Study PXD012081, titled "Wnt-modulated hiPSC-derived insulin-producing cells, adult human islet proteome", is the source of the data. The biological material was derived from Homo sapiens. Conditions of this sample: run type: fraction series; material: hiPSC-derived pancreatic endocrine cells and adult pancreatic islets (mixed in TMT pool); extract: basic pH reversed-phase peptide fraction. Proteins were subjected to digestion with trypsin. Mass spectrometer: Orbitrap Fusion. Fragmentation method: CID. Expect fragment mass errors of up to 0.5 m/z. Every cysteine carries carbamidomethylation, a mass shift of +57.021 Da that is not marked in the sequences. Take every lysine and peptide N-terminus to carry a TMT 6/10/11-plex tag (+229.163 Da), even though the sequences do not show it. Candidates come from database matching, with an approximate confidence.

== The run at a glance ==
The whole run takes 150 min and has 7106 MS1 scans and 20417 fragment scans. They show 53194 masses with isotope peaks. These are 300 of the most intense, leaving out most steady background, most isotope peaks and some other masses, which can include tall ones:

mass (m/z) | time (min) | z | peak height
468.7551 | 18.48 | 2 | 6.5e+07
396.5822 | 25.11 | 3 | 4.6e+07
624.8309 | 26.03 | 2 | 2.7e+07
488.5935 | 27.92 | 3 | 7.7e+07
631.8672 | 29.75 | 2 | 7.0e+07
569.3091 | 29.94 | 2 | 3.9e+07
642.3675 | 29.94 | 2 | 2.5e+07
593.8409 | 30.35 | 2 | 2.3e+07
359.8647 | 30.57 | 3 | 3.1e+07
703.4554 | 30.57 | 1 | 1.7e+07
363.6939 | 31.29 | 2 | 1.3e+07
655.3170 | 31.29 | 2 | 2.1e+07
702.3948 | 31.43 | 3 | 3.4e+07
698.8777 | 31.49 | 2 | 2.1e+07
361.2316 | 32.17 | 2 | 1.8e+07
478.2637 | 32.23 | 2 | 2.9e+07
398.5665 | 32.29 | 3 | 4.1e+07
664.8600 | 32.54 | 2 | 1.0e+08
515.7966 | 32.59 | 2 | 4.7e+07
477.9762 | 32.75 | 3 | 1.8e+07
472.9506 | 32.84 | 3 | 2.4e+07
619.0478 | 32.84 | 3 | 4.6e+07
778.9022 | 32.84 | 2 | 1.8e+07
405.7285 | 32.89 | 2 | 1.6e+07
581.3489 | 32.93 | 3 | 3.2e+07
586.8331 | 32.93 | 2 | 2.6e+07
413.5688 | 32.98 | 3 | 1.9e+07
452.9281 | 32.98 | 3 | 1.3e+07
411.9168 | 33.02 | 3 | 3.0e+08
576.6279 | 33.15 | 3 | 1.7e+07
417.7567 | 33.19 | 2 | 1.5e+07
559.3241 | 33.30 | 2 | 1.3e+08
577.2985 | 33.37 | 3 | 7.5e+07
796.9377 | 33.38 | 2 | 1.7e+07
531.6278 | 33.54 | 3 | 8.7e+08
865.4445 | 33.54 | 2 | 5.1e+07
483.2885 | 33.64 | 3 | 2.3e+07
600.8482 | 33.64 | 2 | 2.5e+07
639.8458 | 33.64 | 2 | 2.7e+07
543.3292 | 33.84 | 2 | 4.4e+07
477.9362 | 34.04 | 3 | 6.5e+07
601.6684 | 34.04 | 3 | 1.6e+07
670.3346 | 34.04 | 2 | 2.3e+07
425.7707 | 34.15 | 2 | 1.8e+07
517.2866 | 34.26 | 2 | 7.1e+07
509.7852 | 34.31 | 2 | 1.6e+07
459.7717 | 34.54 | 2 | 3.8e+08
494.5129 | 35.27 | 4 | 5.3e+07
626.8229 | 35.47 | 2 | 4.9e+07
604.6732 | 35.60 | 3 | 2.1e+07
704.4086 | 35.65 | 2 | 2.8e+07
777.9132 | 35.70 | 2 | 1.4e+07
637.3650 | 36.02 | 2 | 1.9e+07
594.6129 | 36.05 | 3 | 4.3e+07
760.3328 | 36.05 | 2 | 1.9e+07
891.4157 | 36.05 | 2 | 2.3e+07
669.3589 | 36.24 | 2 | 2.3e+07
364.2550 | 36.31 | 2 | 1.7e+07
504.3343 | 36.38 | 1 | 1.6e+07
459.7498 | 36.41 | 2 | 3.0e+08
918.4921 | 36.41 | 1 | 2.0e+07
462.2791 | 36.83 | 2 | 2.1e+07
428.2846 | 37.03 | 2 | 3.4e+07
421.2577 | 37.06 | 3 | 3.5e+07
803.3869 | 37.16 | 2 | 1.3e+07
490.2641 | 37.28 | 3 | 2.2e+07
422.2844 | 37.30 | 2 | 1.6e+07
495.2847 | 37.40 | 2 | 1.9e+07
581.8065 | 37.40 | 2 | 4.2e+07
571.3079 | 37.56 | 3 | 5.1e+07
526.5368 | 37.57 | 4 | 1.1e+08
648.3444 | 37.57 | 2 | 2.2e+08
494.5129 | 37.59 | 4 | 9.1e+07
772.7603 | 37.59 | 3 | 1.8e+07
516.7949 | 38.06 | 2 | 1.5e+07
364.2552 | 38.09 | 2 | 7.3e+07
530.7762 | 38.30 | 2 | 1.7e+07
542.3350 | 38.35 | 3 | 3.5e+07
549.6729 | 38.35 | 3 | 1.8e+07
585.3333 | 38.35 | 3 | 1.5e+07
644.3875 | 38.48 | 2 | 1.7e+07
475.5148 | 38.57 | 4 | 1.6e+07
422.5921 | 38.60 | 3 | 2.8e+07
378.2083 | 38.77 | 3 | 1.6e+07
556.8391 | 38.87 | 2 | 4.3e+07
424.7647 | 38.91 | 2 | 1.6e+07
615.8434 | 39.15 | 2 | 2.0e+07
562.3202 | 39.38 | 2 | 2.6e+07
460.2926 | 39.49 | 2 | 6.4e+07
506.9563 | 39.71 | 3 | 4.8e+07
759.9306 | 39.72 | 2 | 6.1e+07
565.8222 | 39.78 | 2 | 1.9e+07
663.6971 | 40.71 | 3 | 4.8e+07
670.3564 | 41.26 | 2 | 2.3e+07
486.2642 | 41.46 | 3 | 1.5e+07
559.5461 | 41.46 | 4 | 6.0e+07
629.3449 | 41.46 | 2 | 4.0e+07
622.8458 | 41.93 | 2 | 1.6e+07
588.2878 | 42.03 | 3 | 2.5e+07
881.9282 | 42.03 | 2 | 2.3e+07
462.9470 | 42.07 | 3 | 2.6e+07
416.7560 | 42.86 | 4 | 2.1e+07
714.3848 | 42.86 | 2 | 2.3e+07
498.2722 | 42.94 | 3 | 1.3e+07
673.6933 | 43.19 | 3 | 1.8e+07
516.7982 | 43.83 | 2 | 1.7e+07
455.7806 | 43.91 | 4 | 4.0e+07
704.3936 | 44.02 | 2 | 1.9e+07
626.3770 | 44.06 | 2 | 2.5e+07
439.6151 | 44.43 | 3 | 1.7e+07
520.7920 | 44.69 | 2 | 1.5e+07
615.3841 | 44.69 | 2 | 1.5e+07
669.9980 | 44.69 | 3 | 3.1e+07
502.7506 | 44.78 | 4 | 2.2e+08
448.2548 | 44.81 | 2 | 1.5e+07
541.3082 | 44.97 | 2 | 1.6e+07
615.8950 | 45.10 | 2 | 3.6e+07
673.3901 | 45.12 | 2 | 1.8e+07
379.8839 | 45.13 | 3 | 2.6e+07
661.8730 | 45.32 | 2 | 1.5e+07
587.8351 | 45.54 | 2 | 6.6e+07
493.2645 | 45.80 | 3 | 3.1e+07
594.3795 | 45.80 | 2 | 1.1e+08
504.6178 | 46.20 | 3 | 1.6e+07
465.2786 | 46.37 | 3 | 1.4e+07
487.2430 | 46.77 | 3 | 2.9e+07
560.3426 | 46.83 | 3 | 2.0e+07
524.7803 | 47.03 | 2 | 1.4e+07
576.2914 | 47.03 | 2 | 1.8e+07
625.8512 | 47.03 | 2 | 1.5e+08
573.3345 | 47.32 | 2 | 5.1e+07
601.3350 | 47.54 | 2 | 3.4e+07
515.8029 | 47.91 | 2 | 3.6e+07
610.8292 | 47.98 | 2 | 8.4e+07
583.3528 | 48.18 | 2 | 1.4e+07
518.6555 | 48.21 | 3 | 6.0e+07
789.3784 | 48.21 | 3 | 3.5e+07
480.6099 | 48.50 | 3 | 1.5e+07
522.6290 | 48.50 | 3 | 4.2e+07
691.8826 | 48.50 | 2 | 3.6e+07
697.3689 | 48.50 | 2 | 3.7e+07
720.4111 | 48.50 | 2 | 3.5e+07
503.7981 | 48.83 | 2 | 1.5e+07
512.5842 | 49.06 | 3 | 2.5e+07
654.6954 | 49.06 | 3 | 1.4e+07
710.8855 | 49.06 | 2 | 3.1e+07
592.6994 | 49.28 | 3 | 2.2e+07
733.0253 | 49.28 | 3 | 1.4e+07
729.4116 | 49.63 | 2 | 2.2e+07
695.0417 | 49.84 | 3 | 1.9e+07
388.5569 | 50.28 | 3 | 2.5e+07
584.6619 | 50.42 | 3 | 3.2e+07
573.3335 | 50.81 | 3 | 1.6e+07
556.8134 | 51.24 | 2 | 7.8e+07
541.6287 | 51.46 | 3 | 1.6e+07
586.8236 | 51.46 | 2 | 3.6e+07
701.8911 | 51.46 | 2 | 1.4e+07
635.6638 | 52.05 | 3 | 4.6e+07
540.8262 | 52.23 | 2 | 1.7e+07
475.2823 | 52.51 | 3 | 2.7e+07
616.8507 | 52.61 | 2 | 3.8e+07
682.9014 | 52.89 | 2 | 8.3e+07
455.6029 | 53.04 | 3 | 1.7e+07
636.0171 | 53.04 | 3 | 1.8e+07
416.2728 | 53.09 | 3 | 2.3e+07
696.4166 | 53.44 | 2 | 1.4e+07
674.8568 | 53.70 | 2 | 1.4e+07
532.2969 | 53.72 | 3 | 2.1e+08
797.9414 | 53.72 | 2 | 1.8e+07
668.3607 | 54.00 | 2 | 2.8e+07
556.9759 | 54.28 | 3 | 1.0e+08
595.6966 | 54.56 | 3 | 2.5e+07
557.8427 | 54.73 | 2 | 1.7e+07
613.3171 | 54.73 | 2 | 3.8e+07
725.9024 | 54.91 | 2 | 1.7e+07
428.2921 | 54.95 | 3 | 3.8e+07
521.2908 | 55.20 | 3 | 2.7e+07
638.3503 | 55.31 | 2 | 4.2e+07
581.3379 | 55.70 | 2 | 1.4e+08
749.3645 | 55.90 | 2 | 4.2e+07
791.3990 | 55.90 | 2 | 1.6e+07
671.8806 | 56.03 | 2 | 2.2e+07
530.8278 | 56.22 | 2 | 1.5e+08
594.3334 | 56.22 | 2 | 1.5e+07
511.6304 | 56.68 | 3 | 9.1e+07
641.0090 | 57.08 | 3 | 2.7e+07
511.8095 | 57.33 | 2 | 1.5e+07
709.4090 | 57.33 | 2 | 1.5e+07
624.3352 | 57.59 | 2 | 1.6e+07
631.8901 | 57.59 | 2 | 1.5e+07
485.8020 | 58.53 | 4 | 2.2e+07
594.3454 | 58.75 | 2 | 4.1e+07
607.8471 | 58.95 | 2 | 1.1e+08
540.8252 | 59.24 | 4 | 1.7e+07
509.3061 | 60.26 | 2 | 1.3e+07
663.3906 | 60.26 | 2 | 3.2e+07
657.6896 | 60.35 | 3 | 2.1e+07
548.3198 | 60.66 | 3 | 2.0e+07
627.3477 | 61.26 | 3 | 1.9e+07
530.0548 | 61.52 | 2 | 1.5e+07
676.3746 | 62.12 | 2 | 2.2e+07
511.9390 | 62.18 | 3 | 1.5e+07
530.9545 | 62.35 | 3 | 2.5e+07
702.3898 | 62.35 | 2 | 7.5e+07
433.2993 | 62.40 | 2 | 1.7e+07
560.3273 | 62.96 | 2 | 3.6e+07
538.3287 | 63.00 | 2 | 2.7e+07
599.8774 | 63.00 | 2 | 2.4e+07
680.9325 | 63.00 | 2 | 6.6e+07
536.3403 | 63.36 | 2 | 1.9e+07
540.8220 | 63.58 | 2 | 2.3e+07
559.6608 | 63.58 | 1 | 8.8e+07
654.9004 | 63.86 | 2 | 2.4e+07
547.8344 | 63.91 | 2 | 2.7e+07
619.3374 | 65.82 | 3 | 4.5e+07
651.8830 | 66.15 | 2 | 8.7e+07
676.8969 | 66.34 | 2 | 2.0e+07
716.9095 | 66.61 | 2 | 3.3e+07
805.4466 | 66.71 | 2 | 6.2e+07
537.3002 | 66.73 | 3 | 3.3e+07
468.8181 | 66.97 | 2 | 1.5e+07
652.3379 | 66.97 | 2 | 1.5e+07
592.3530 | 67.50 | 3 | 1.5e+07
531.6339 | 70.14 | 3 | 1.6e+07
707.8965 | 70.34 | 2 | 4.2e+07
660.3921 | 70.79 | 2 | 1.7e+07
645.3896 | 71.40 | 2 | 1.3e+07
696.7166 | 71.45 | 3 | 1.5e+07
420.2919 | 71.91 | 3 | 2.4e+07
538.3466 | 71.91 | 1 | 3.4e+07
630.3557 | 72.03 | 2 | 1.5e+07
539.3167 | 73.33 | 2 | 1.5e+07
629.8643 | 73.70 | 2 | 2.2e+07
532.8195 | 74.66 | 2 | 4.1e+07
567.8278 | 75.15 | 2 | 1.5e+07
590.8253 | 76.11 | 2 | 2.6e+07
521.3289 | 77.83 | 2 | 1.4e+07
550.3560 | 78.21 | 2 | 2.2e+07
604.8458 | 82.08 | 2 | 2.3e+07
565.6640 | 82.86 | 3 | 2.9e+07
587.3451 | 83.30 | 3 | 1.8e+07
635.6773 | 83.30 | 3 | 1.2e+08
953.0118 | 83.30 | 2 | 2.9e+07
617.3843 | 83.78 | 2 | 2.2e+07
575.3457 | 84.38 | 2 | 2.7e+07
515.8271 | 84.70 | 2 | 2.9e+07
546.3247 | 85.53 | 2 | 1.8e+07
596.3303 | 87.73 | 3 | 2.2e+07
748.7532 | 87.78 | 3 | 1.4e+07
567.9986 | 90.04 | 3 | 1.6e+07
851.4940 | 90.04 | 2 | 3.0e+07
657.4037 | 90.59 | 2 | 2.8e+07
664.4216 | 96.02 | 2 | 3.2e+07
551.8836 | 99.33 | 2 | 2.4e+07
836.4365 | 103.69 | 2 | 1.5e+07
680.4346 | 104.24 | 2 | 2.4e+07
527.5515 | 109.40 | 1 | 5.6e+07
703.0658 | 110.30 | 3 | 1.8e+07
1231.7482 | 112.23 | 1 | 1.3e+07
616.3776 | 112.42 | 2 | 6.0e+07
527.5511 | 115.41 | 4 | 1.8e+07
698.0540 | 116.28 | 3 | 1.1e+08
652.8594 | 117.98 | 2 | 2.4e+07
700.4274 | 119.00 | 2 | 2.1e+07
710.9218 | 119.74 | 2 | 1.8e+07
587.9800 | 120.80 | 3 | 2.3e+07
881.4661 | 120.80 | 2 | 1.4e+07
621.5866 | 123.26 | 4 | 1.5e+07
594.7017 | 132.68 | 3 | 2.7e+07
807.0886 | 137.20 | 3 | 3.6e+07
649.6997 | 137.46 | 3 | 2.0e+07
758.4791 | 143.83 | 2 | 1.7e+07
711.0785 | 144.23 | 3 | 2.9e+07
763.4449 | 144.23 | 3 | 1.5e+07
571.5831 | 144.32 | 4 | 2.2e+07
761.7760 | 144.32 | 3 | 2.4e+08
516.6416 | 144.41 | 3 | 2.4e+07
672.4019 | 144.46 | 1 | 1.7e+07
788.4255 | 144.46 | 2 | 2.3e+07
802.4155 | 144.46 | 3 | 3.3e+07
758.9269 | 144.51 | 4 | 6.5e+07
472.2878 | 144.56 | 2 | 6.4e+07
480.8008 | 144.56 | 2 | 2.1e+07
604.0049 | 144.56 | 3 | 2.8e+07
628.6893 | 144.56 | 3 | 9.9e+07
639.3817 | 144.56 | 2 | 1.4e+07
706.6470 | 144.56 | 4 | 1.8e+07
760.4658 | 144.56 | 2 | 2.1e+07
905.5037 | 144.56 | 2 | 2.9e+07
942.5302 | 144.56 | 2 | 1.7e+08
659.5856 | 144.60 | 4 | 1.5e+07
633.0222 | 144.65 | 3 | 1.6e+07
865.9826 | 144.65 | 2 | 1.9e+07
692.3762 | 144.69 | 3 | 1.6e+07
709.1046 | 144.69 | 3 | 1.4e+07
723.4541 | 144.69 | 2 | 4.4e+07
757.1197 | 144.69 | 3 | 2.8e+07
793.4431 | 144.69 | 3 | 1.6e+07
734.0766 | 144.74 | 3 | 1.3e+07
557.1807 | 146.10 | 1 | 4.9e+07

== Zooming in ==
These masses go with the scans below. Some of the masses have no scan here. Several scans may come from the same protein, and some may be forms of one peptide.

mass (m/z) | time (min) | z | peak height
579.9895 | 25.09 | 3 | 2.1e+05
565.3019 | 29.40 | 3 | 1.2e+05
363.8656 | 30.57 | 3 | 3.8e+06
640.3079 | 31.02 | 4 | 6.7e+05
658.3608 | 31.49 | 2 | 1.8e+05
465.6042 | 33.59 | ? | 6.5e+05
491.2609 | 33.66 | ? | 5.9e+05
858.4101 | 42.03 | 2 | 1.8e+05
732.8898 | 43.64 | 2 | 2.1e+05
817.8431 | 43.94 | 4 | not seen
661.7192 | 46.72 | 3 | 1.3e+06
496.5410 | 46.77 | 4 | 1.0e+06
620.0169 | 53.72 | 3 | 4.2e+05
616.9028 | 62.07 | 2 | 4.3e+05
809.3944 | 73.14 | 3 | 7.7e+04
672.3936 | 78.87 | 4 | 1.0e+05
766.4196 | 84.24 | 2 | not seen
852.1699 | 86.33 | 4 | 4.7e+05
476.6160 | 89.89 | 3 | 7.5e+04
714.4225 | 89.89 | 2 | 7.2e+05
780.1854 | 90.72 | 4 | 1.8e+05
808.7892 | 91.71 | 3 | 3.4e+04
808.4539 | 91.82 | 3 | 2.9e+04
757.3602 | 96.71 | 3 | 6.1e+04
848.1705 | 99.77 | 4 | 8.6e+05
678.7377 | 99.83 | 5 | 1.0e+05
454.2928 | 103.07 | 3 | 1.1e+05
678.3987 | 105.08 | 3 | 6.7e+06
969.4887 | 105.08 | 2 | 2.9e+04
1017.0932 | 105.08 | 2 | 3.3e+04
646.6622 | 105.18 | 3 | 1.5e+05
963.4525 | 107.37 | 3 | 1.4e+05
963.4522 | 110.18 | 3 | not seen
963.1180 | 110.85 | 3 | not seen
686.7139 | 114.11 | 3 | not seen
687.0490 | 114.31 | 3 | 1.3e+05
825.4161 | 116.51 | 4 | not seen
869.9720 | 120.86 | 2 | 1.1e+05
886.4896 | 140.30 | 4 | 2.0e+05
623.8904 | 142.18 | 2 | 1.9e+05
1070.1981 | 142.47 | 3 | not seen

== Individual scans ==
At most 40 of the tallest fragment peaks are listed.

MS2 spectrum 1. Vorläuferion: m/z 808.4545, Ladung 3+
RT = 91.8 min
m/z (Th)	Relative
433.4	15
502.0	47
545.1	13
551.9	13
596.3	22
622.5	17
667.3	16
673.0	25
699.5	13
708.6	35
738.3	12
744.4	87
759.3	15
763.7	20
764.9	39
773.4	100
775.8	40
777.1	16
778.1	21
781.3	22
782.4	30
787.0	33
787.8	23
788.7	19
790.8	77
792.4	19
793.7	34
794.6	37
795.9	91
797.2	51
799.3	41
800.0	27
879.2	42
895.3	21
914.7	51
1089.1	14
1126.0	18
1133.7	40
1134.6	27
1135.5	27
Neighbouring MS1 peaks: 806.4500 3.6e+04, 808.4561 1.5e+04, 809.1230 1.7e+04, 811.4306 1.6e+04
Peak annotations: 433.4 (y2), 596.3 (y3), 667.3 (y4), 781.3 (y5), 895.3 (y6), 622.5 (b7²⁺), 673.0 (b8²⁺), 708.6 (b9²⁺), 764.9 (b10²⁺), 879.2 (b12²⁺), 914.7 (b13²⁺), 699.5 (b9-H2O²⁺), 502.0 (a3 or b5²⁺)
Best hit: NGEKDIQTALNNAYGK
Posterior probability: 99%
Close rivals: none found

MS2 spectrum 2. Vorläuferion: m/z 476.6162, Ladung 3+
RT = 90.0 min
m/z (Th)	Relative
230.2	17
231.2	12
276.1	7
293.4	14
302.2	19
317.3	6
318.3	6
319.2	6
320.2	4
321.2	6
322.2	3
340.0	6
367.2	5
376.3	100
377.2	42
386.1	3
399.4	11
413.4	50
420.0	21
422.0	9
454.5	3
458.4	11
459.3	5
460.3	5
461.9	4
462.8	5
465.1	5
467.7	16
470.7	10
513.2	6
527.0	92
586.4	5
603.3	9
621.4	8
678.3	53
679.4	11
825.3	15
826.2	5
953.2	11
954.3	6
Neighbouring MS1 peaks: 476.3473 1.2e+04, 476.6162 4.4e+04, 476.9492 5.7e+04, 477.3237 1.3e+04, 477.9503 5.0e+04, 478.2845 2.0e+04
Peak annotations: 376.3 (y1), 603.3 (y3), 302.2 (y3²⁺), 621.4 (b3), 678.3 (b4), 825.3 (b5), 413.4 (b5²⁺), 953.2 (b6), 527.0 (b7²⁺), 586.4 (y3-NH3), 458.4 (b2 or y2-NH3), 470.7 (precursor-H2O³⁺), 679.4 (b4 isotope), 826.2 (b5 isotope), 954.3 (b6 isotope)
Best hit: VEYGFQVK
Posterior probability: 99%
Close rivals: none found

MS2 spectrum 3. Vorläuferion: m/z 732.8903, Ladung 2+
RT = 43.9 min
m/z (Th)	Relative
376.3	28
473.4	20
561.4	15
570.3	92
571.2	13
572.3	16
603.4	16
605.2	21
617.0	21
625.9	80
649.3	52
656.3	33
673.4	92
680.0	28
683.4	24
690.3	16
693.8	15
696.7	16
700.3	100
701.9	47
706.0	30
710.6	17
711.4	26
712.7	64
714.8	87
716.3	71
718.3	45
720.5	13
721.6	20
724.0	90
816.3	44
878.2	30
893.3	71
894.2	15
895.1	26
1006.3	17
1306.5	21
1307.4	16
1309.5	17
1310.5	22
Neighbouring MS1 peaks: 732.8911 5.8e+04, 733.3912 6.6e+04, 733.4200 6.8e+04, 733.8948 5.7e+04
Peak annotations: 603.4 (y5), 690.3 (y6), 561.4 (y11²⁺), 605.2 (b4), 1006.3 (b9), 724.0 (precursor-H2O²⁺)
Best hit: NSSSGISGSQRR
Posterior probability: 90%
Close rivals: none found

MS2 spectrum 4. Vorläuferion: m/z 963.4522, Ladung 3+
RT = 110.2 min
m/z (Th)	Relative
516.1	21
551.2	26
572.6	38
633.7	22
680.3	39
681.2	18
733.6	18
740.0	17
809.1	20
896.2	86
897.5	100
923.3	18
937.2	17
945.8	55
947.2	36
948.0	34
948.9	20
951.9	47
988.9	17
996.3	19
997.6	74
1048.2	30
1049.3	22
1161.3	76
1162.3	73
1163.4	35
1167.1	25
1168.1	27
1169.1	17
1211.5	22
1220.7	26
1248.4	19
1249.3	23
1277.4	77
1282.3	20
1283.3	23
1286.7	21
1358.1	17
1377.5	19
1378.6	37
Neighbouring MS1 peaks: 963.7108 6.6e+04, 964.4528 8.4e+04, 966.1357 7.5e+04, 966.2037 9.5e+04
Peak annotations: 551.2 (y5), 680.3 (y6), 809.1 (y7), 896.2 (y8), 1167.1 (y11), 1282.3 (y12), 1048.2 (b8), 1161.3 (b9), 1248.4 (b10), 1377.5 (b11), 740.0 (b12²⁺), 947.2 (b16²⁺ or b7), 681.2 (y6 isotope), 1049.3 (b8 isotope)
Best hit: FQGASNLTLSETQN[Deamidated]GDVSEETMGSR
Posterior probability: 35%
Close rivals: none found

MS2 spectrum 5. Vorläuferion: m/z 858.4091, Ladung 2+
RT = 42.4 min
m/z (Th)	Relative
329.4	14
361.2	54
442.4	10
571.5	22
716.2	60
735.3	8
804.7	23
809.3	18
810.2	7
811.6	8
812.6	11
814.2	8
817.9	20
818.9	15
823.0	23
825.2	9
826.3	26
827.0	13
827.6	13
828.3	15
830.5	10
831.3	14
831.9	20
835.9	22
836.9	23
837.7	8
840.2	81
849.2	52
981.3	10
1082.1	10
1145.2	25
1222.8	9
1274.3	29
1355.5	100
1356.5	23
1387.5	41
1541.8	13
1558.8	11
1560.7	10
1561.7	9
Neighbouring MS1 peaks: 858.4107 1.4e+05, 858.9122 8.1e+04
Peak annotations: 361.2 (y3), 735.3 (y7), 1145.2 (y10), 1274.3 (y11), 1387.5 (y12), 329.4 (b1), 442.4 (b2), 571.5 (b3), 981.3 (b6), 1355.5 (b10), 1541.8 (b12), 849.2 (precursor-H2O²⁺), 1356.5 (b10 isotope)
Best hit: VIECSYTSADGQ[Deamidated]R
Posterior probability: 95%
Close rivals: none found

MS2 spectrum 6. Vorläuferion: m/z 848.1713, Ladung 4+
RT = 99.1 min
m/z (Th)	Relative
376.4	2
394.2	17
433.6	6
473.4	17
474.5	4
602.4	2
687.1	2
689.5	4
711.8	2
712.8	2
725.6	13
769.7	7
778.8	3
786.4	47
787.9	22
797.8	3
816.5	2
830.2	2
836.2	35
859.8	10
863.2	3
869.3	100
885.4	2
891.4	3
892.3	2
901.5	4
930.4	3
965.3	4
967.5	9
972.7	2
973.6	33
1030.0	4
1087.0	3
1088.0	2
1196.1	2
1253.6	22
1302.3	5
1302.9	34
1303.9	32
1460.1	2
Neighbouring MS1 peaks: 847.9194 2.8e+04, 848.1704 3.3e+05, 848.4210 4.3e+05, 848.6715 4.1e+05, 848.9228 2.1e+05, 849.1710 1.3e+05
Peak annotations: 376.4 (y1), 473.4 (y2), 602.4 (y3), 689.5 (y4), 786.4 (y5), 394.2 (y5²⁺), 433.6 (b3²⁺), 891.4 (b11²⁺), 965.3 (b12²⁺), 1030.0 (b13²⁺), 1087.0 (b14²⁺), 836.2 (b17³⁺), 1302.9 (b18²⁺), 930.4 (b20³⁺), 973.6 (b21³⁺), 967.5 (b21-H2O³⁺ or b21-NH3³⁺), 474.5 (y2 isotope)
Best hit: YKDSAQRDDMIFEDCGDVPSEPK
Posterior probability: 99%
Close rivals: none found

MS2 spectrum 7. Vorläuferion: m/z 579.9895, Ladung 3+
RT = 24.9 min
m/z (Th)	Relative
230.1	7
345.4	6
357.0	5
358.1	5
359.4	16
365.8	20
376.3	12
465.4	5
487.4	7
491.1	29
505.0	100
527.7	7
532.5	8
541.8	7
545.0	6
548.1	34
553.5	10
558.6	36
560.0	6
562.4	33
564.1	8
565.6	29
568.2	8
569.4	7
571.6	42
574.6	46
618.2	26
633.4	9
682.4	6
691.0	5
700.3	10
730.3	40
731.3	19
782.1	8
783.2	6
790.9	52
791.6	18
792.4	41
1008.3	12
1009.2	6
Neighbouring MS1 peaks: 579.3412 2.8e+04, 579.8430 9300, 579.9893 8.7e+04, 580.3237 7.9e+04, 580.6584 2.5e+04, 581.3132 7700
Peak annotations: 376.3 (y1), 633.4 (y3), 730.3 (y4), 365.8 (y4²⁺), 359.4 (b4²⁺), 1008.3 (b6), 505.0 (b6²⁺), 553.5 (b7²⁺), 618.2 (b8²⁺), 700.3 (b4-NH3), 731.3 (y4 isotope), 1009.2 (b6 isotope)
Best hit: TRTEYQPEQK
Posterior probability: 99%
Close rivals: none found

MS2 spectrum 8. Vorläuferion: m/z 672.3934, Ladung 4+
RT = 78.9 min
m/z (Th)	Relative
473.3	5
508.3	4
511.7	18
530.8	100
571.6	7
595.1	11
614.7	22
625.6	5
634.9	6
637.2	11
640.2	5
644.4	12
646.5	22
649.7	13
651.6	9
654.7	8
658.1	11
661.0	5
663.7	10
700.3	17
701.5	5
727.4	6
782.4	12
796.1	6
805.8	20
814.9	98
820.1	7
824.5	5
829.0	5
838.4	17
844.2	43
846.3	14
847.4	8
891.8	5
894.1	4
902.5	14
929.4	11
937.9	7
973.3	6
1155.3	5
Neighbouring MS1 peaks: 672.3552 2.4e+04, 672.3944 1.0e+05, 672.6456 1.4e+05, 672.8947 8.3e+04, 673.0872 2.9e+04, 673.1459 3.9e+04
Peak annotations: 508.3 (y4), 846.3 (y7), 530.8 (y9²⁺), 511.7 (y11³⁺), 902.5 (y14²⁺), 625.6 (y15³⁺), 782.4 (y20³⁺), 700.3 (b5), 814.9 (b12²⁺), 614.7 (b14³⁺), 838.4 (b20³⁺), 847.4 (y7 isotope)
Best hit: IATGQIAGVDKDGRPLQPHVR
Posterior probability: 99%
Close rivals: none found

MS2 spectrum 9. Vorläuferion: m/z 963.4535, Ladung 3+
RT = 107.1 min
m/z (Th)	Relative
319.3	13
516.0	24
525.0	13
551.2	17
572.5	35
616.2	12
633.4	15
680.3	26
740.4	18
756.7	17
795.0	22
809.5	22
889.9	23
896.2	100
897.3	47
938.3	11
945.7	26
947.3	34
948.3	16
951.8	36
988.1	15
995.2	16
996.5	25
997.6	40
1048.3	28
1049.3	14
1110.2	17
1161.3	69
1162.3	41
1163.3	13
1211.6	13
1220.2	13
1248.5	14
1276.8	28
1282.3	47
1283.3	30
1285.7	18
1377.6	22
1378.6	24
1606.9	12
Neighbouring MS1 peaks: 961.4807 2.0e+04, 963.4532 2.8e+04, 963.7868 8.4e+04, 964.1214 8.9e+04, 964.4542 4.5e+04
Peak annotations: 551.2 (y5), 680.3 (y6), 896.2 (y8), 995.2 (y9), 1110.2 (y10), 1282.3 (y12), 756.7 (y14²⁺), 1048.3 (b8), 1161.3 (b9), 1248.5 (b10), 1377.6 (b11), 740.4 (b12²⁺), 1606.9 (b13), 889.9 (b15²⁺), 1220.2 (b21²⁺), 1285.7 (b22²⁺), 616.2 (b4-NH3), 795.0 (b13-H2O²⁺), 938.3 (b16-H2O²⁺), 633.4 (b4 or y12-NH3²⁺), 947.3 (b7 or b16²⁺), 897.3 (y8 isotope), 1049.3 (b8 isotope), 1162.3 (b9 isotope), 1283.3 (y12 isotope)
Best hit: FQGASNLTLSETQN[Deamidated]GDVSEETMGSR
Posterior probability: 55%
Close rivals: FQGASN[Deamidated]LTLSETQNGDVSEETMGSR (25%)

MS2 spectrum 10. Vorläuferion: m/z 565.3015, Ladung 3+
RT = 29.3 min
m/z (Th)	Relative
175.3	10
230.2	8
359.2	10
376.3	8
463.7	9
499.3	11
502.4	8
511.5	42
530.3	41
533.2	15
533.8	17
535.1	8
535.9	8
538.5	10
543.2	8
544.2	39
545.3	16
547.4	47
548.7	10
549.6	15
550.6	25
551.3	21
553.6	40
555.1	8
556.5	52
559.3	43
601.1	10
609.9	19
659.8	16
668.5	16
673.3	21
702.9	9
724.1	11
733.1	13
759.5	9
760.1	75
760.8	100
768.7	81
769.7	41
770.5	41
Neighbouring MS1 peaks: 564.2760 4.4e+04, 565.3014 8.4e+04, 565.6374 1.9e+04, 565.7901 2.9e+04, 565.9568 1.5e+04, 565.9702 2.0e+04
Peak annotations: 175.3 (y1), 511.5 (y6²⁺), 668.5 (y9²⁺), 359.2 (b1), 544.2 (b3), 673.3 (b4), 609.9 (b7²⁺), 702.9 (b8²⁺), 760.8 (b9²⁺), 502.4 (y6-H2O²⁺), 559.3 (precursor-H2O³⁺), 545.3 (b3 isotope)
Best hit: EQGETSKWDR
Posterior probability: 98%
Close rivals: none found

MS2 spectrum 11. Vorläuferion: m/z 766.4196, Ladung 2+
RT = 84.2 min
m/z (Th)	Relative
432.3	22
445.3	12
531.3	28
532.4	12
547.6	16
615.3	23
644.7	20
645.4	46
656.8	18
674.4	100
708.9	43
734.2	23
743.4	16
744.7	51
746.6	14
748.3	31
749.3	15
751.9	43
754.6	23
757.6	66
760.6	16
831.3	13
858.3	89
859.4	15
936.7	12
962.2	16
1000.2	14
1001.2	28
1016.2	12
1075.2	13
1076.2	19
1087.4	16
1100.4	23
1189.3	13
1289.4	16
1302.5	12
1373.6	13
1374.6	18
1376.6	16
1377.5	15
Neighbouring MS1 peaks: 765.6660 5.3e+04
Peak annotations: 432.3 (y4), 674.4 (y6), 1087.4 (y10), 445.3 (b2), 615.3 (b4), 743.4 (b5), 858.3 (b6), 1100.4 (b8), 757.6 (precursor-H2O²⁺), 859.4 (b6 isotope)
Best hit: SQAVQDLESLGR
Posterior probability: 99%
Close rivals: none found

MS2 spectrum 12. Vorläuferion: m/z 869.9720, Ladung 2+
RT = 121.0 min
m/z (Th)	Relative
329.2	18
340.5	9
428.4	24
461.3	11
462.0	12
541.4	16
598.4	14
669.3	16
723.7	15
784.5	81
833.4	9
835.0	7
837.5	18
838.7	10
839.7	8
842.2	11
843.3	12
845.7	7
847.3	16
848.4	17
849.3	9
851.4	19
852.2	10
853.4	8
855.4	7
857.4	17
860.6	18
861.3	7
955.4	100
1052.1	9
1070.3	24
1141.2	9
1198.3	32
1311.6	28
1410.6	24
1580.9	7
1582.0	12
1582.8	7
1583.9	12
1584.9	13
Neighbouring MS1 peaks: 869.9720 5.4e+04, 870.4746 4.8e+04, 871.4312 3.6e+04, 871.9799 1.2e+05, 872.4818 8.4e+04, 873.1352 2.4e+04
Peak annotations: 955.4 (y8), 1070.3 (y9), 1198.3 (y11), 1311.6 (y12), 1410.6 (y13), 329.2 (b1), 428.4 (b2), 541.4 (b3), 598.4 (b4), 669.3 (b5), 784.5 (b6)
Best hit: VVLGAN[Deamidated]GTYSCLVR
Posterior probability: 90%
Close rivals: none found

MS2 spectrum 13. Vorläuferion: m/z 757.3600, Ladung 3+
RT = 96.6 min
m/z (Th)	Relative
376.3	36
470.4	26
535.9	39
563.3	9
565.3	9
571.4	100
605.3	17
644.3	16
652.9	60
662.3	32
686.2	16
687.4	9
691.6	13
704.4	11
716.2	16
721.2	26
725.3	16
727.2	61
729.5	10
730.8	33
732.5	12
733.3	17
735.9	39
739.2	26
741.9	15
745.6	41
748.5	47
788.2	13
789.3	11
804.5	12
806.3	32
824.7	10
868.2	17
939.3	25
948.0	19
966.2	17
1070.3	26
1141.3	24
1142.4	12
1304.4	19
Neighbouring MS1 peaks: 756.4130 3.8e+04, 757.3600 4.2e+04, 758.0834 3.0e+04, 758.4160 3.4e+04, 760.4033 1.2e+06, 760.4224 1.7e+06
Peak annotations: 376.3 (y1), 605.3 (y3), 662.3 (y4), 806.3 (y6), 966.2 (y7), 565.3 (y8²⁺), 868.2 (b6), 939.3 (b7), 1070.3 (b8), 535.9 (b8²⁺), 1141.3 (b9), 571.4 (b9²⁺), 1304.4 (b10), 652.9 (b10²⁺), 733.3 (b11²⁺), 804.5 (b13²⁺), 948.0 (b16²⁺), 788.2 (y6-H2O), 1142.4 (b9 isotope)
Best hit: SGMYTVAMAYCGSGNN[Deamidated]K
Posterior probability: 75%
Close rivals: SGMYTVAMAYCGSGN[Deamidated]NK (25%)

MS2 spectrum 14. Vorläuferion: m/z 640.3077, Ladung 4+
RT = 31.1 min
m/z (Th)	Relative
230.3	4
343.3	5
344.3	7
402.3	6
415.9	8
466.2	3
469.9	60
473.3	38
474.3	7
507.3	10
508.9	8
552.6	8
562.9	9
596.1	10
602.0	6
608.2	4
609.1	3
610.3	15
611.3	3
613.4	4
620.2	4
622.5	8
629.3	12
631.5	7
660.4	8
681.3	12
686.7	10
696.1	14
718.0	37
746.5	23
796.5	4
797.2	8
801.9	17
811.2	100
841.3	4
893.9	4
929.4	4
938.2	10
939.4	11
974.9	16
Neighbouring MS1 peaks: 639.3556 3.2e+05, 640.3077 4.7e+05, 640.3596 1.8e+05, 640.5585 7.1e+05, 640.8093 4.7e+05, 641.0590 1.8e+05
Peak annotations: 473.3 (y4), 610.3 (y5), 681.3 (y6), 841.3 (y7), 469.9 (y8²⁺), 562.9 (y10²⁺), 929.4 (y16²⁺), 344.3 (b1), 415.9 (b3²⁺), 508.9 (b4²⁺), 552.6 (b5²⁺), 596.1 (b6²⁺), 660.4 (b7²⁺), 718.0 (b8²⁺), 746.5 (b9²⁺), 811.2 (b10²⁺), 939.4 (b12²⁺), 974.9 (b13²⁺), 696.1 (b14³⁺), 801.9 (b10-H2O²⁺), 474.3 (y4 isotope)
Best hit: NKEWSSEDGEPCAHPNSR
Posterior probability: 99%
Close rivals: none found

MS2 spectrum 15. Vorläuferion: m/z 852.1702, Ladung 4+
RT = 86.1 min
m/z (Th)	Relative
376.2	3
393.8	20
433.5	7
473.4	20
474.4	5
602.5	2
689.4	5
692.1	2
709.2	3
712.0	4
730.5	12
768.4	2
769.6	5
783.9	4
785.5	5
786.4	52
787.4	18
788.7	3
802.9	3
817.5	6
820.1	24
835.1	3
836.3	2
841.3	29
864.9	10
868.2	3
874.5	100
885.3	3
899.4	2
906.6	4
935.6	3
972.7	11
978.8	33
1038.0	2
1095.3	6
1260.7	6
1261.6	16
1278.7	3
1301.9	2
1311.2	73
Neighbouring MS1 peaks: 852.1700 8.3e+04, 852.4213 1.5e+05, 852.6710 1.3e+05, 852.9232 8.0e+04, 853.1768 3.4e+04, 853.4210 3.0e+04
Compared with scan 6, this peptide measures about 16.00 Da heavier. Recurring here: that scan's b3²⁺, y1, y2, y3, y4, y5 and y5²⁺. Shifted by that mass, divided by the ion's charge: scan 6's b11²⁺ to 899.4, b14²⁺ to 1095.3, b17³⁺ to 841.3, b21³⁺ to 978.8.
Peak annotations: 376.2 (y1), 473.4 (y2), 602.5 (y3), 689.4 (y4), 786.4 (y5), 393.8 (y5²⁺), 433.5 (b3²⁺), 712.0 (b8²⁺), 899.4 (b11²⁺), 1095.3 (b14²⁺), 730.5 (b14³⁺), 1261.6 (b17²⁺), 841.3 (b17³⁺), 874.5 (b18³⁺), 978.8 (b21³⁺), 972.7 (b21-H2O³⁺ or b12²⁺), 474.4 (y2 isotope), 787.4 (y5 isotope)
Best hit: YKDSAQRDDM[Oxidation]IFEDCGDVPSEPK
Posterior probability: 99%
Close rivals: none found

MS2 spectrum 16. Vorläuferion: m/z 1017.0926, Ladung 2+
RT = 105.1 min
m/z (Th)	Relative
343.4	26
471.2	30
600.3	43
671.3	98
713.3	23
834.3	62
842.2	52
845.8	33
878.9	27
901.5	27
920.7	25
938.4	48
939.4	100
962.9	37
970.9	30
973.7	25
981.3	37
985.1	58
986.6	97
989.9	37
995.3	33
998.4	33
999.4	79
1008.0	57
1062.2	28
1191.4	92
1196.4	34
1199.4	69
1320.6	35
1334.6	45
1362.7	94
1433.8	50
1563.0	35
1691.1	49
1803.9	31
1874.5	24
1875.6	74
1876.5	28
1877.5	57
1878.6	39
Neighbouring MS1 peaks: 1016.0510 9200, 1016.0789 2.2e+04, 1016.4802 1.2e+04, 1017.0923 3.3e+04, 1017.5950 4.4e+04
Peak annotations: 671.3 (y6), 834.3 (y7), 1191.4 (y8), 1320.6 (y9), 1433.8 (y10), 1563.0 (y11), 1691.1 (y12), 845.8 (y12²⁺), 343.4 (b1), 471.2 (b2), 600.3 (b3), 713.3 (b4), 842.2 (b5), 1199.4 (b6), 1362.7 (b7), 1008.0 (precursor-H2O²⁺)
Best hit: LQELEKYPGIQTR
Posterior probability: 99%
Close rivals: none found

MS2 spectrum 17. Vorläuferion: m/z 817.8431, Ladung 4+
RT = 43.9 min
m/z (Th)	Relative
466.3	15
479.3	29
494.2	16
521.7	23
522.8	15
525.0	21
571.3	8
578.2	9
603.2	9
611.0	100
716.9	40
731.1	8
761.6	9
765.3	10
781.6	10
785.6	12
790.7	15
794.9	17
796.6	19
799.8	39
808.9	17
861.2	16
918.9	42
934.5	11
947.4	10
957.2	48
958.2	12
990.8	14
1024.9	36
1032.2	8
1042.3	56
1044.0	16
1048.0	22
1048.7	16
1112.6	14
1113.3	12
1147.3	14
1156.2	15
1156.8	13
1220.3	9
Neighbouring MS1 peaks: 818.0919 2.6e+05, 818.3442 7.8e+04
Peak annotations: 603.2 (y4), 731.1 (y5), 957.2 (y7), 479.3 (y7²⁺), 1044.0 (y8), 1024.9 (y17²⁺), 1220.3 (b6), 611.0 (b6²⁺), 861.2 (b10²⁺), 947.4 (b12²⁺), 990.8 (b13²⁺), 1048.7 (b14²⁺), 1113.3 (b15²⁺), 1156.8 (b16²⁺), 1032.2 (b22³⁺), 765.3 (y13-H2O²⁺), 1147.3 (b16-H2O²⁺), 716.9 (y12²⁺ or b8²⁺), 918.9 (b11²⁺ or y15²⁺), 958.2 (y7 isotope)
Best hit: WKCDGDPDCEDGSDESPEQCHMR
Posterior probability: 99%
Close rivals: none found

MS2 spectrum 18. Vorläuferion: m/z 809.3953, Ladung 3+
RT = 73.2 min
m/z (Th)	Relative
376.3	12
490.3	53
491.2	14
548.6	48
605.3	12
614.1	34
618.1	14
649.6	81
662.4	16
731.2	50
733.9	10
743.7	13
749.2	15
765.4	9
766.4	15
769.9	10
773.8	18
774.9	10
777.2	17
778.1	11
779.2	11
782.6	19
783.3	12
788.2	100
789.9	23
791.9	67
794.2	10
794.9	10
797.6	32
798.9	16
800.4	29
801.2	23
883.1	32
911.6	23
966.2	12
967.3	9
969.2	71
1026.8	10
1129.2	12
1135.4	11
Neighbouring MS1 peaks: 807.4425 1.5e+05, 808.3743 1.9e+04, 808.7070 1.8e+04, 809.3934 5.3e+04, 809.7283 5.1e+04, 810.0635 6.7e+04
Peak annotations: 376.3 (y1), 490.3 (y2), 605.3 (y3), 662.4 (y4), 749.2 (y5), 966.2 (y7), 548.6 (b8²⁺), 614.1 (b9²⁺), 649.6 (b10²⁺), 731.2 (b11²⁺), 883.1 (b14²⁺), 911.6 (b15²⁺), 969.2 (b16²⁺), 491.2 (y2 isotope), 967.3 (y7 isotope)
Best hit: RSGMYTVAMAYCGSGN[Deamidated]NK
Posterior probability: 95%
Close rivals: RSGMYTVAMAYCGSGNN[Deamidated]K (5%)

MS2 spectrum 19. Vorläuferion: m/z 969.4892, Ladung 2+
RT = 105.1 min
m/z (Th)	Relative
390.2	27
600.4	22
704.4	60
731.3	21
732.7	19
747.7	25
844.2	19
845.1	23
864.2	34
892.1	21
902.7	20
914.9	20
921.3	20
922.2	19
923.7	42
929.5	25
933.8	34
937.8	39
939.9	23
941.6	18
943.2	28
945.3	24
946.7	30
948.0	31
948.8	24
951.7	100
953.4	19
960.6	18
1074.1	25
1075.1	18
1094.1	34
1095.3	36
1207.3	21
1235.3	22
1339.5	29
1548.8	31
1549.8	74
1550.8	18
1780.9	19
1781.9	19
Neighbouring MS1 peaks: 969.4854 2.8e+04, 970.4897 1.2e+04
Peak annotations: 704.4 (y4), 864.2 (y5), 1094.1 (y7), 1207.3 (y8), 1548.8 (y11), 390.2 (b1), 600.4 (b3), 731.3 (b4), 844.2 (b5), 945.3 (b6), 960.6 (precursor-H2O²⁺)
Best hit: CPLMLTECPACK
Posterior probability: 99%
Close rivals: none found

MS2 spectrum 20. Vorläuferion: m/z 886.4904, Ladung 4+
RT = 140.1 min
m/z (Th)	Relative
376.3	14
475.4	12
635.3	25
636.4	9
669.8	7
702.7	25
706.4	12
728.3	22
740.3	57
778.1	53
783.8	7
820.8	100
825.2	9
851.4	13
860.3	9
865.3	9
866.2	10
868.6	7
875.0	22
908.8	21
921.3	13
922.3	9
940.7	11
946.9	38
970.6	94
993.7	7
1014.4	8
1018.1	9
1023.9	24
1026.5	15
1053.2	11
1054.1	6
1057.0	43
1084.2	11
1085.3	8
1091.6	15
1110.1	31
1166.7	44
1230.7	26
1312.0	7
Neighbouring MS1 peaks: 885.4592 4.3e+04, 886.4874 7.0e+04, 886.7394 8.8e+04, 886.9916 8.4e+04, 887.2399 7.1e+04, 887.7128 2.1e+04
Peak annotations: 376.3 (y1), 475.4 (y2), 635.3 (y3), 706.4 (y4), 921.3 (y6), 865.3 (y18³⁺), 825.2 (b8²⁺), 1053.2 (b12²⁺), 1110.1 (b13²⁺), 740.3 (b13³⁺), 778.1 (b14³⁺), 820.8 (b15³⁺), 1312.0 (b16²⁺), 970.6 (b19³⁺), 1023.9 (b20³⁺), 1057.0 (b21³⁺), 702.7 (b12³⁺ or b6²⁺), 946.9 (b10²⁺ or b18³⁺), 636.4 (y3 isotope), 922.3 (y6 isotope)
Best hit: KTDFKPEDENNVLIQYTNACVK
Posterior probability: 99%
Close rivals: none found

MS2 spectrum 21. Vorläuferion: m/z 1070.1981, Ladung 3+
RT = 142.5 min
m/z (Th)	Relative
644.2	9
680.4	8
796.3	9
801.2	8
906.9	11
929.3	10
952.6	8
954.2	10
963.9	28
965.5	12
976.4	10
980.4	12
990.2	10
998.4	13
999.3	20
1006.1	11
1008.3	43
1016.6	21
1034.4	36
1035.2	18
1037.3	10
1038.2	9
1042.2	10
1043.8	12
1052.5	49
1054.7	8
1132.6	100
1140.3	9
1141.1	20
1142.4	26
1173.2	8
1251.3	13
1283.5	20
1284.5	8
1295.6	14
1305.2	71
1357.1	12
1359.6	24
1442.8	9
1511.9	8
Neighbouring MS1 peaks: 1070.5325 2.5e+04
Peak annotations: 929.3 (y9), 1283.5 (y13), 906.9 (b19²⁺), 963.9 (b20²⁺), 999.3 (b21²⁺), 1034.4 (b22²⁺), 1140.3 (b24²⁺), 1357.1 (b28²⁺), 644.2 (y6 or b3), 1284.5 (y13 isotope)
Best hit: REEESGGGGGSAGLGGPAGLAAPDLGDFPPAGR
Posterior probability: 90%
Close rivals: none found

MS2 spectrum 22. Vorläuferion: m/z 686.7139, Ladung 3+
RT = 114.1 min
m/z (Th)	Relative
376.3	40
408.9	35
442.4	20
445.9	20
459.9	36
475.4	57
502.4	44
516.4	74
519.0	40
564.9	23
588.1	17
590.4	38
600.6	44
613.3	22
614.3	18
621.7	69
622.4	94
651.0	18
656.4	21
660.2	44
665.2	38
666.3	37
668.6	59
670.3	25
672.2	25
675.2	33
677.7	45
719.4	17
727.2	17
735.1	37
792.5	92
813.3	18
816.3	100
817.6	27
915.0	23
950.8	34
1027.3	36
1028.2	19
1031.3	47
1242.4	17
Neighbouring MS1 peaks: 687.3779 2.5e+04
Peak annotations: 376.3 (y1), 475.4 (y2), 590.4 (y3), 719.4 (y4), 816.3 (y5), 408.9 (y5²⁺), 1027.3 (y7), 651.0 (y9²⁺), 459.9 (b5²⁺), 1031.3 (b6), 516.4 (b6²⁺), 564.9 (b7²⁺), 1242.4 (b8), 621.7 (b8²⁺), 670.3 (b9²⁺), 735.1 (b10²⁺), 792.5 (b11²⁺), 1028.2 (y7 isotope)
Best hit: RLMQCLPNPEDVK
Posterior probability: 99%
Close rivals: none found

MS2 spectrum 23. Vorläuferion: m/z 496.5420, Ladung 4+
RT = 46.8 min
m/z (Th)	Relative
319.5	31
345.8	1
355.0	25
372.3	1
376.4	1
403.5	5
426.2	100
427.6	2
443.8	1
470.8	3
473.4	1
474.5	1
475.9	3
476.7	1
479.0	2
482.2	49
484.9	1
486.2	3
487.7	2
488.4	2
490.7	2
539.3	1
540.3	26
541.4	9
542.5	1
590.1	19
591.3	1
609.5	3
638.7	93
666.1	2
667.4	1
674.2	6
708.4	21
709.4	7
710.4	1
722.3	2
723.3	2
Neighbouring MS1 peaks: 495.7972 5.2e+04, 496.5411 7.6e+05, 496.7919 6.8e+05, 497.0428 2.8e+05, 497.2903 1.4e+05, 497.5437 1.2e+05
Peak annotations: 590.1 (y8²⁺), 638.7 (y9²⁺), 426.2 (y9³⁺), 674.2 (y10²⁺), 482.2 (y11³⁺), 540.3 (b4), 319.5 (b5²⁺), 708.4 (b6), 355.0 (b6²⁺), 403.5 (b7²⁺), 709.4 (b6 isotope)
Best hit: AAPAPAPPPEPERPK
Posterior probability: 99%
Close rivals: none found

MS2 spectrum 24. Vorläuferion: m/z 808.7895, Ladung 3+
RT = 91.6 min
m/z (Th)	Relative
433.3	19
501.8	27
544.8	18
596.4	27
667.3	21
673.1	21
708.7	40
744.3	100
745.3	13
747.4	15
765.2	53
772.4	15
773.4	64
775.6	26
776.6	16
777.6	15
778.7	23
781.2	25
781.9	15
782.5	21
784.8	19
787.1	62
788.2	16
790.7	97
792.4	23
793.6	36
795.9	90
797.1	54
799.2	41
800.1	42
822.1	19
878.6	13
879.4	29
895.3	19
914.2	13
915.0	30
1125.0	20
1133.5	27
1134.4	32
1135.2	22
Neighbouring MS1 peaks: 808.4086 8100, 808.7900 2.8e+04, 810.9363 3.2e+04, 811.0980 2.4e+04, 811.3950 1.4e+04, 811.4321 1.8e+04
Peak annotations: 433.3 (y2), 596.4 (y3), 667.3 (y4), 781.2 (y5), 895.3 (y6), 501.8 (b5²⁺), 673.1 (b8²⁺), 708.7 (b9²⁺), 765.2 (b10²⁺), 822.1 (b11²⁺), 879.4 (b12²⁺), 915.0 (b13²⁺)
Best hit: NGEKDIQTALNNAYGK picked at isotope +1
Posterior probability: 95%
Close rivals: none found

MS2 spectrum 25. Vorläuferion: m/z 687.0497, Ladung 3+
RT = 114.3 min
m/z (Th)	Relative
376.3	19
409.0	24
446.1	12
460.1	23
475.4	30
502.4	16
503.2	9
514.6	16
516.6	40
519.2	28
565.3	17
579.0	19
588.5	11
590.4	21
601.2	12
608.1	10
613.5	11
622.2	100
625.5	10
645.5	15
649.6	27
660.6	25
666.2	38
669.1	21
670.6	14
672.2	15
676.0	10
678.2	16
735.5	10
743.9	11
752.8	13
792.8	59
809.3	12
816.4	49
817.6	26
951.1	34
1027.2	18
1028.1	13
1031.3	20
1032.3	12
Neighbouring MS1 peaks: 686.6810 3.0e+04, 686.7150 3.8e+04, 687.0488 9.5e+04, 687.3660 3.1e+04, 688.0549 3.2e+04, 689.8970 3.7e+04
Peak annotations: 376.3 (y1), 475.4 (y2), 590.4 (y3), 816.4 (y5), 409.0 (y5²⁺), 514.6 (y7²⁺), 460.1 (b5²⁺), 516.6 (b6²⁺), 565.3 (b7²⁺), 622.2 (b8²⁺), 670.6 (b9²⁺), 792.8 (b11²⁺), 817.6 (y5 isotope)
Best hit: RLMQCLPNPEDVK picked at isotope +1
Posterior probability: 75%
Close rivals: RLMQ[Deamidated]CLPNPEDVK (15%); RLMQCLPN[Deamidated]PEDVK (10%)

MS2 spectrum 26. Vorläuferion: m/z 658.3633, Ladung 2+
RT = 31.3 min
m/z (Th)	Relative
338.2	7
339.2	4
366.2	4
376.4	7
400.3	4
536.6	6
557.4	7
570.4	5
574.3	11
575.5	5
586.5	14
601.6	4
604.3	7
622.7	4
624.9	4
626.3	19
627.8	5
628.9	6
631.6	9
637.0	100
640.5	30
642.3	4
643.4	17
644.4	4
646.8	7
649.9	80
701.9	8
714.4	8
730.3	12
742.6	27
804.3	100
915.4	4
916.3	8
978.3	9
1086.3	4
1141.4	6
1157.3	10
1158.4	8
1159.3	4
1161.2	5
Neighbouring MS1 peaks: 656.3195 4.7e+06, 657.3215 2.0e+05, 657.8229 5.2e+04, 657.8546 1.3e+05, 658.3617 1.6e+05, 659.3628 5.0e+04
Peak annotations: 574.3 (y5), 730.3 (y7), 916.3 (y9), 400.3 (b2), 586.5 (b4), 643.4 (b5), 742.6 (b6), 557.4 (y5-NH3), 626.3 (b5-NH3), 714.4 (a6), 575.5 (y5 isotope), 644.4 (b5 isotope)
Best hit: GLGEGVPSSQR
Posterior probability: 98%
Close rivals: none found

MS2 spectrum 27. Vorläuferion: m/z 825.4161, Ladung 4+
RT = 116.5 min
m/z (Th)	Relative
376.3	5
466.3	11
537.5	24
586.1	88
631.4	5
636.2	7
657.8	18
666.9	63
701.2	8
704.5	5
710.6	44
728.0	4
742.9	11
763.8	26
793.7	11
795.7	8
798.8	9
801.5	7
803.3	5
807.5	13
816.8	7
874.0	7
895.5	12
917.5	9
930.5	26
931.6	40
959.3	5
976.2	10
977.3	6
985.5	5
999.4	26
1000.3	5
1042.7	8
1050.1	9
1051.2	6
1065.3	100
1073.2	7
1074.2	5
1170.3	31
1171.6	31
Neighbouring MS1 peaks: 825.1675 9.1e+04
Peak annotations: 631.4 (y5), 537.5 (y9²⁺), 586.1 (y10²⁺), 959.3 (b7), 795.7 (b11²⁺), 895.5 (b13²⁺), 999.4 (b15²⁺), 666.9 (b15³⁺), 1065.3 (b16²⁺), 710.6 (b16³⁺), 742.9 (b17³⁺), 807.5 (b19³⁺), 1170.3 (y10 or y19²⁺)
Best hit: TEEPASDKGSEAEAHMPPPFTPYVPR
Posterior probability: 90%
Close rivals: none found

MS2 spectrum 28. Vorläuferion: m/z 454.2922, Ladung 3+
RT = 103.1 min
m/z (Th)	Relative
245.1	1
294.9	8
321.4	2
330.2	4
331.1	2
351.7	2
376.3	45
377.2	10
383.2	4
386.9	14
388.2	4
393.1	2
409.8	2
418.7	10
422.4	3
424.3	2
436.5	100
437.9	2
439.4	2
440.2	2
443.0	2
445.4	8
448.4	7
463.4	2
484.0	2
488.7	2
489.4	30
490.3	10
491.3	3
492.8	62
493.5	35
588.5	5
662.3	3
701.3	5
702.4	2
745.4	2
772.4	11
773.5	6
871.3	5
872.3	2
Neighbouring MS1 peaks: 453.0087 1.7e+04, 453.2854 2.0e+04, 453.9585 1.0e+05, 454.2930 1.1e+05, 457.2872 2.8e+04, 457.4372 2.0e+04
Peak annotations: 376.3 (y1), 489.4 (y2), 588.5 (y3), 294.9 (y3²⁺), 436.5 (y6²⁺), 493.5 (b7²⁺), 448.4 (precursor-H2O³⁺), 377.2 (y1 isotope)
Best hit: EMILGVLK
Posterior probability: 65%
Close rivals: LSDGVAVLK picked at isotope +1 (15%)

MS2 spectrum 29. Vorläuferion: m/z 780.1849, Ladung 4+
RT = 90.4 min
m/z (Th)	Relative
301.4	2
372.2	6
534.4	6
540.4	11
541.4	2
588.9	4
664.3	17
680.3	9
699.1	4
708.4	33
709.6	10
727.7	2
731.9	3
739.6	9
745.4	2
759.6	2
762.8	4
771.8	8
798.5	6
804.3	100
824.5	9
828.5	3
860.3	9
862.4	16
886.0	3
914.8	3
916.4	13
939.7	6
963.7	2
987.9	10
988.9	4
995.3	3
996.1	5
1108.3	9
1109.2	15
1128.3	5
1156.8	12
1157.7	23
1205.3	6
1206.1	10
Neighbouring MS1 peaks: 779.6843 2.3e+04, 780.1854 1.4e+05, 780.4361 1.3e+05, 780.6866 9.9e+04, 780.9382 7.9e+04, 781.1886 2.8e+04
Relative to scan 23, this peptide measures about 1134.57 Da heavier. Shared peaks include that scan's b4 and b6. Shifted by that mass, divided by the ion's charge: scan 23's y9²⁺ to 1206.1 (y17²⁺ here), y11³⁺ to 860.3 (y19³⁺ here).
Peak annotations: 534.4 (y3), 588.9 (y11³⁺), 664.3 (y13³⁺), 739.6 (y15³⁺), 771.8 (y16³⁺), 1206.1 (y17²⁺), 860.3 (y19³⁺), 916.4 (y21³⁺), 301.4 (b1), 372.2 (b2), 540.4 (b4), 708.4 (b6), 862.4 (b20³⁺), 680.3 (a6), 804.3 (b14²⁺ or y17³⁺), 541.4 (b4 isotope)
Best hit: AAPAPAPPPEPERPKEVEFDASK
Posterior probability: 99%
Close rivals: none found

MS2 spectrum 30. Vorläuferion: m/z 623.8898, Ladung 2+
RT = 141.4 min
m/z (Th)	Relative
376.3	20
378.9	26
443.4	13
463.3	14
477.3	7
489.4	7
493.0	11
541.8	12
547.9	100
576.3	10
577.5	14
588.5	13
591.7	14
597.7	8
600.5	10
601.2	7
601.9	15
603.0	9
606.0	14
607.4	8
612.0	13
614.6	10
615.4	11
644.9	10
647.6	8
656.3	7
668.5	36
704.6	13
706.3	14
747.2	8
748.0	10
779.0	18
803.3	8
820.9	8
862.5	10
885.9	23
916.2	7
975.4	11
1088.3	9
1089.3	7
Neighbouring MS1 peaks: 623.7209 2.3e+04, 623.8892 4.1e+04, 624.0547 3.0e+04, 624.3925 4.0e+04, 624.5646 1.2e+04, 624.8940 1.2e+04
Peak annotations: 656.3 (y6), 803.3 (y7), 704.6 (b4), 862.5 (b6)
Best hit: TLFITGLPR
Posterior probability: 90%
Close rivals: none found

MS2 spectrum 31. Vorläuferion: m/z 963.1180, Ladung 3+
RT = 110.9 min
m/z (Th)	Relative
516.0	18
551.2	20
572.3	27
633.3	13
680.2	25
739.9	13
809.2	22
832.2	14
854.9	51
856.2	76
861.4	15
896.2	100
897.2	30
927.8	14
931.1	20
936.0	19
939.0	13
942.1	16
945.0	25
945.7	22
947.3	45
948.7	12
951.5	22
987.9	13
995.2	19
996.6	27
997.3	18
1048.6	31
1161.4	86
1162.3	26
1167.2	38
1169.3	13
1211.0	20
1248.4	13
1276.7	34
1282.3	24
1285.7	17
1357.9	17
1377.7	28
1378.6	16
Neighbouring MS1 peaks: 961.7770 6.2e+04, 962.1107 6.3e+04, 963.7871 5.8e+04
Peak annotations: 551.2 (y5), 680.2 (y6), 809.2 (y7), 896.2 (y8), 995.2 (y9), 1167.2 (y11), 633.3 (b4), 1048.6 (b8), 1161.4 (b9), 1248.4 (b10), 1377.7 (b11), 739.9 (b12²⁺), 996.6 (b17²⁺), 1169.3 (b20²⁺), 947.3 (b7 or b16²⁺), 897.2 (y8 isotope), 1162.3 (b9 isotope), 1378.6 (b11 isotope)
Best hit: FQGASNLTLSETQNGDVSEETMGSR
Posterior probability: 90%
Close rivals: none found

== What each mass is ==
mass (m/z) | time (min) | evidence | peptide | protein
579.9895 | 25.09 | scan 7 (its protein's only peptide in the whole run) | TRTEYQPEQK | NSG2 (rests on one peptide)
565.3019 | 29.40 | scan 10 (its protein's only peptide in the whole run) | EQGETSKWDR | DOP1A (rests on one peptide)
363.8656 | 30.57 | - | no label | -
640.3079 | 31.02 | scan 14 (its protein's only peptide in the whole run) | NKEWSSEDGEPCAHPNSR | PCK1 (rests on one peptide)
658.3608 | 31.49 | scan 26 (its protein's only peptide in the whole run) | GLGEGVPSSQR | ZSWIM8 (rests on one peptide)
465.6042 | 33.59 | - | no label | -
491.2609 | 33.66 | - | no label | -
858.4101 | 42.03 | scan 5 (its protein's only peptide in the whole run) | VIECSYTSADGQ[Deamidated]R | DHCR7 (rests on one peptide)
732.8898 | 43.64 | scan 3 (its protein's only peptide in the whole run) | NSSSGISGSQRR | HTRA2 (rests on one peptide)
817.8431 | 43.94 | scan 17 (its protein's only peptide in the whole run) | WKCDGDPDCEDGSDESPEQCHMR | VLDLR (rests on one peptide)
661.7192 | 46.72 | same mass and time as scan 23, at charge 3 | AAPAPAPPPEPERPK | MYL3
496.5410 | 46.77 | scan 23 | AAPAPAPPPEPERPK | MYL3
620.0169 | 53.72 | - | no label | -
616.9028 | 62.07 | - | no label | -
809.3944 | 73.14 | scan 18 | RSGMYTVAMAYCGSGN[Deamidated]NK (site uncertain) | PSMD1
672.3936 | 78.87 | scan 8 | IATGQIAGVDKDGRPLQPHVR | EML4
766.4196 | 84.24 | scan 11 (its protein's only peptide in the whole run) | SQAVQDLESLGR | ZZZ3 (rests on one peptide)
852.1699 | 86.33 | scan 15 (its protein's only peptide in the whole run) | YKDSAQRDDM[Oxidation]IFEDCGDVPSEPK | ATP1B1 (rests on one peptide)
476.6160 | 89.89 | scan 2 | VEYGFQVK | C4A (or a close relative)
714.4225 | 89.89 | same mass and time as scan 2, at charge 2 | VEYGFQVK | C4A (or a close relative)
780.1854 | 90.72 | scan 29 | AAPAPAPPPEPERPKEVEFDASK | MYL3
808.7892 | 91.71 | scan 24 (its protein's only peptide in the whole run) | NGEKDIQTALNNAYGK picked at isotope +1 | PLEKHA8P1 (or a close relative) (rests on one peptide)
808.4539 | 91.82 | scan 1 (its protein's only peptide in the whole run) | NGEKDIQTALNNAYGK | PLEKHA8P1 (or a close relative) (rests on one peptide)
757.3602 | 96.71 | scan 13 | SGMYTVAMAYCGSGNN[Deamidated]K (site uncertain) | PSMD1
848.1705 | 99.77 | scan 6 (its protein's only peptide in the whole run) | YKDSAQRDDMIFEDCGDVPSEPK | ATP1B1 (rests on one peptide)
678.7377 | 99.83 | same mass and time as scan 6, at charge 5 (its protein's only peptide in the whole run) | YKDSAQRDDMIFEDCGDVPSEPK | ATP1B1 (rests on one peptide)
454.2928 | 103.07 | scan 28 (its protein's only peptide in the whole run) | EMILGVLK (uncertain) | SYTL5, if the peptide is right (rests on one peptide)
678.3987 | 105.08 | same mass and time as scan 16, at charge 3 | LQELEKYPGIQTR | BDH2
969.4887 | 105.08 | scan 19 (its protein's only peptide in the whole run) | CPLMLTECPACK | TRAF2 (rests on one peptide)
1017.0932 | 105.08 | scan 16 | LQELEKYPGIQTR | BDH2
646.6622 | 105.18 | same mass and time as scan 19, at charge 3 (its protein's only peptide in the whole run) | CPLMLTECPACK | TRAF2 (rests on one peptide)
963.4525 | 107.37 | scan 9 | FQGASNLTLSETQN[Deamidated]GDVSEETMGSR (uncertain) | DDX18, if the peptide is right
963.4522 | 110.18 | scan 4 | FQGASNLTLSETQN[Deamidated]GDVSEETMGSR (only a guess) | DDX18, if the peptide is right
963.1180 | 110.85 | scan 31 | FQGASNLTLSETQNGDVSEETMGSR | DDX18
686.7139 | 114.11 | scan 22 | RLMQCLPNPEDVK | C4BPA
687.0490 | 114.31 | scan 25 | RLMQCLPNPEDVK picked at isotope +1 (uncertain) | C4BPA
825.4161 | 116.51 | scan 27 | TEEPASDKGSEAEAHMPPPFTPYVPR | TMEM63A
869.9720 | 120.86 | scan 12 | VVLGAN[Deamidated]GTYSCLVR | CD276
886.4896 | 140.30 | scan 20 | KTDFKPEDENNVLIQYTNACVK | EXOC5
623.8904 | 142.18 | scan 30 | TLFITGLPR | TMEM63A
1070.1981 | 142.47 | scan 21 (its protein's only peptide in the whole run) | REEESGGGGGSAGLGGPAGLAAPDLGDFPPAGR | ZCCHC3 (rests on one peptide)

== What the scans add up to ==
- Scans 13 and 18: 2 peptides of 26S proteasome non-ATPase regulatory subunit 1 (PSMD1, Q99460). These scans cover residues 580-597 of its 953 residues.
- Scans 23 and 29: 2 peptides of Myosin light chain 3 (MYL3, P08590). These scans cover residues 19-41 of its 195 residues.
- Scans 27 and 30: 2 peptides of Mechanosensitive cation channel TMEM63A (TMEM63A, O94886). These scans cover residues 229-237 and 730-755 of its 807 residues.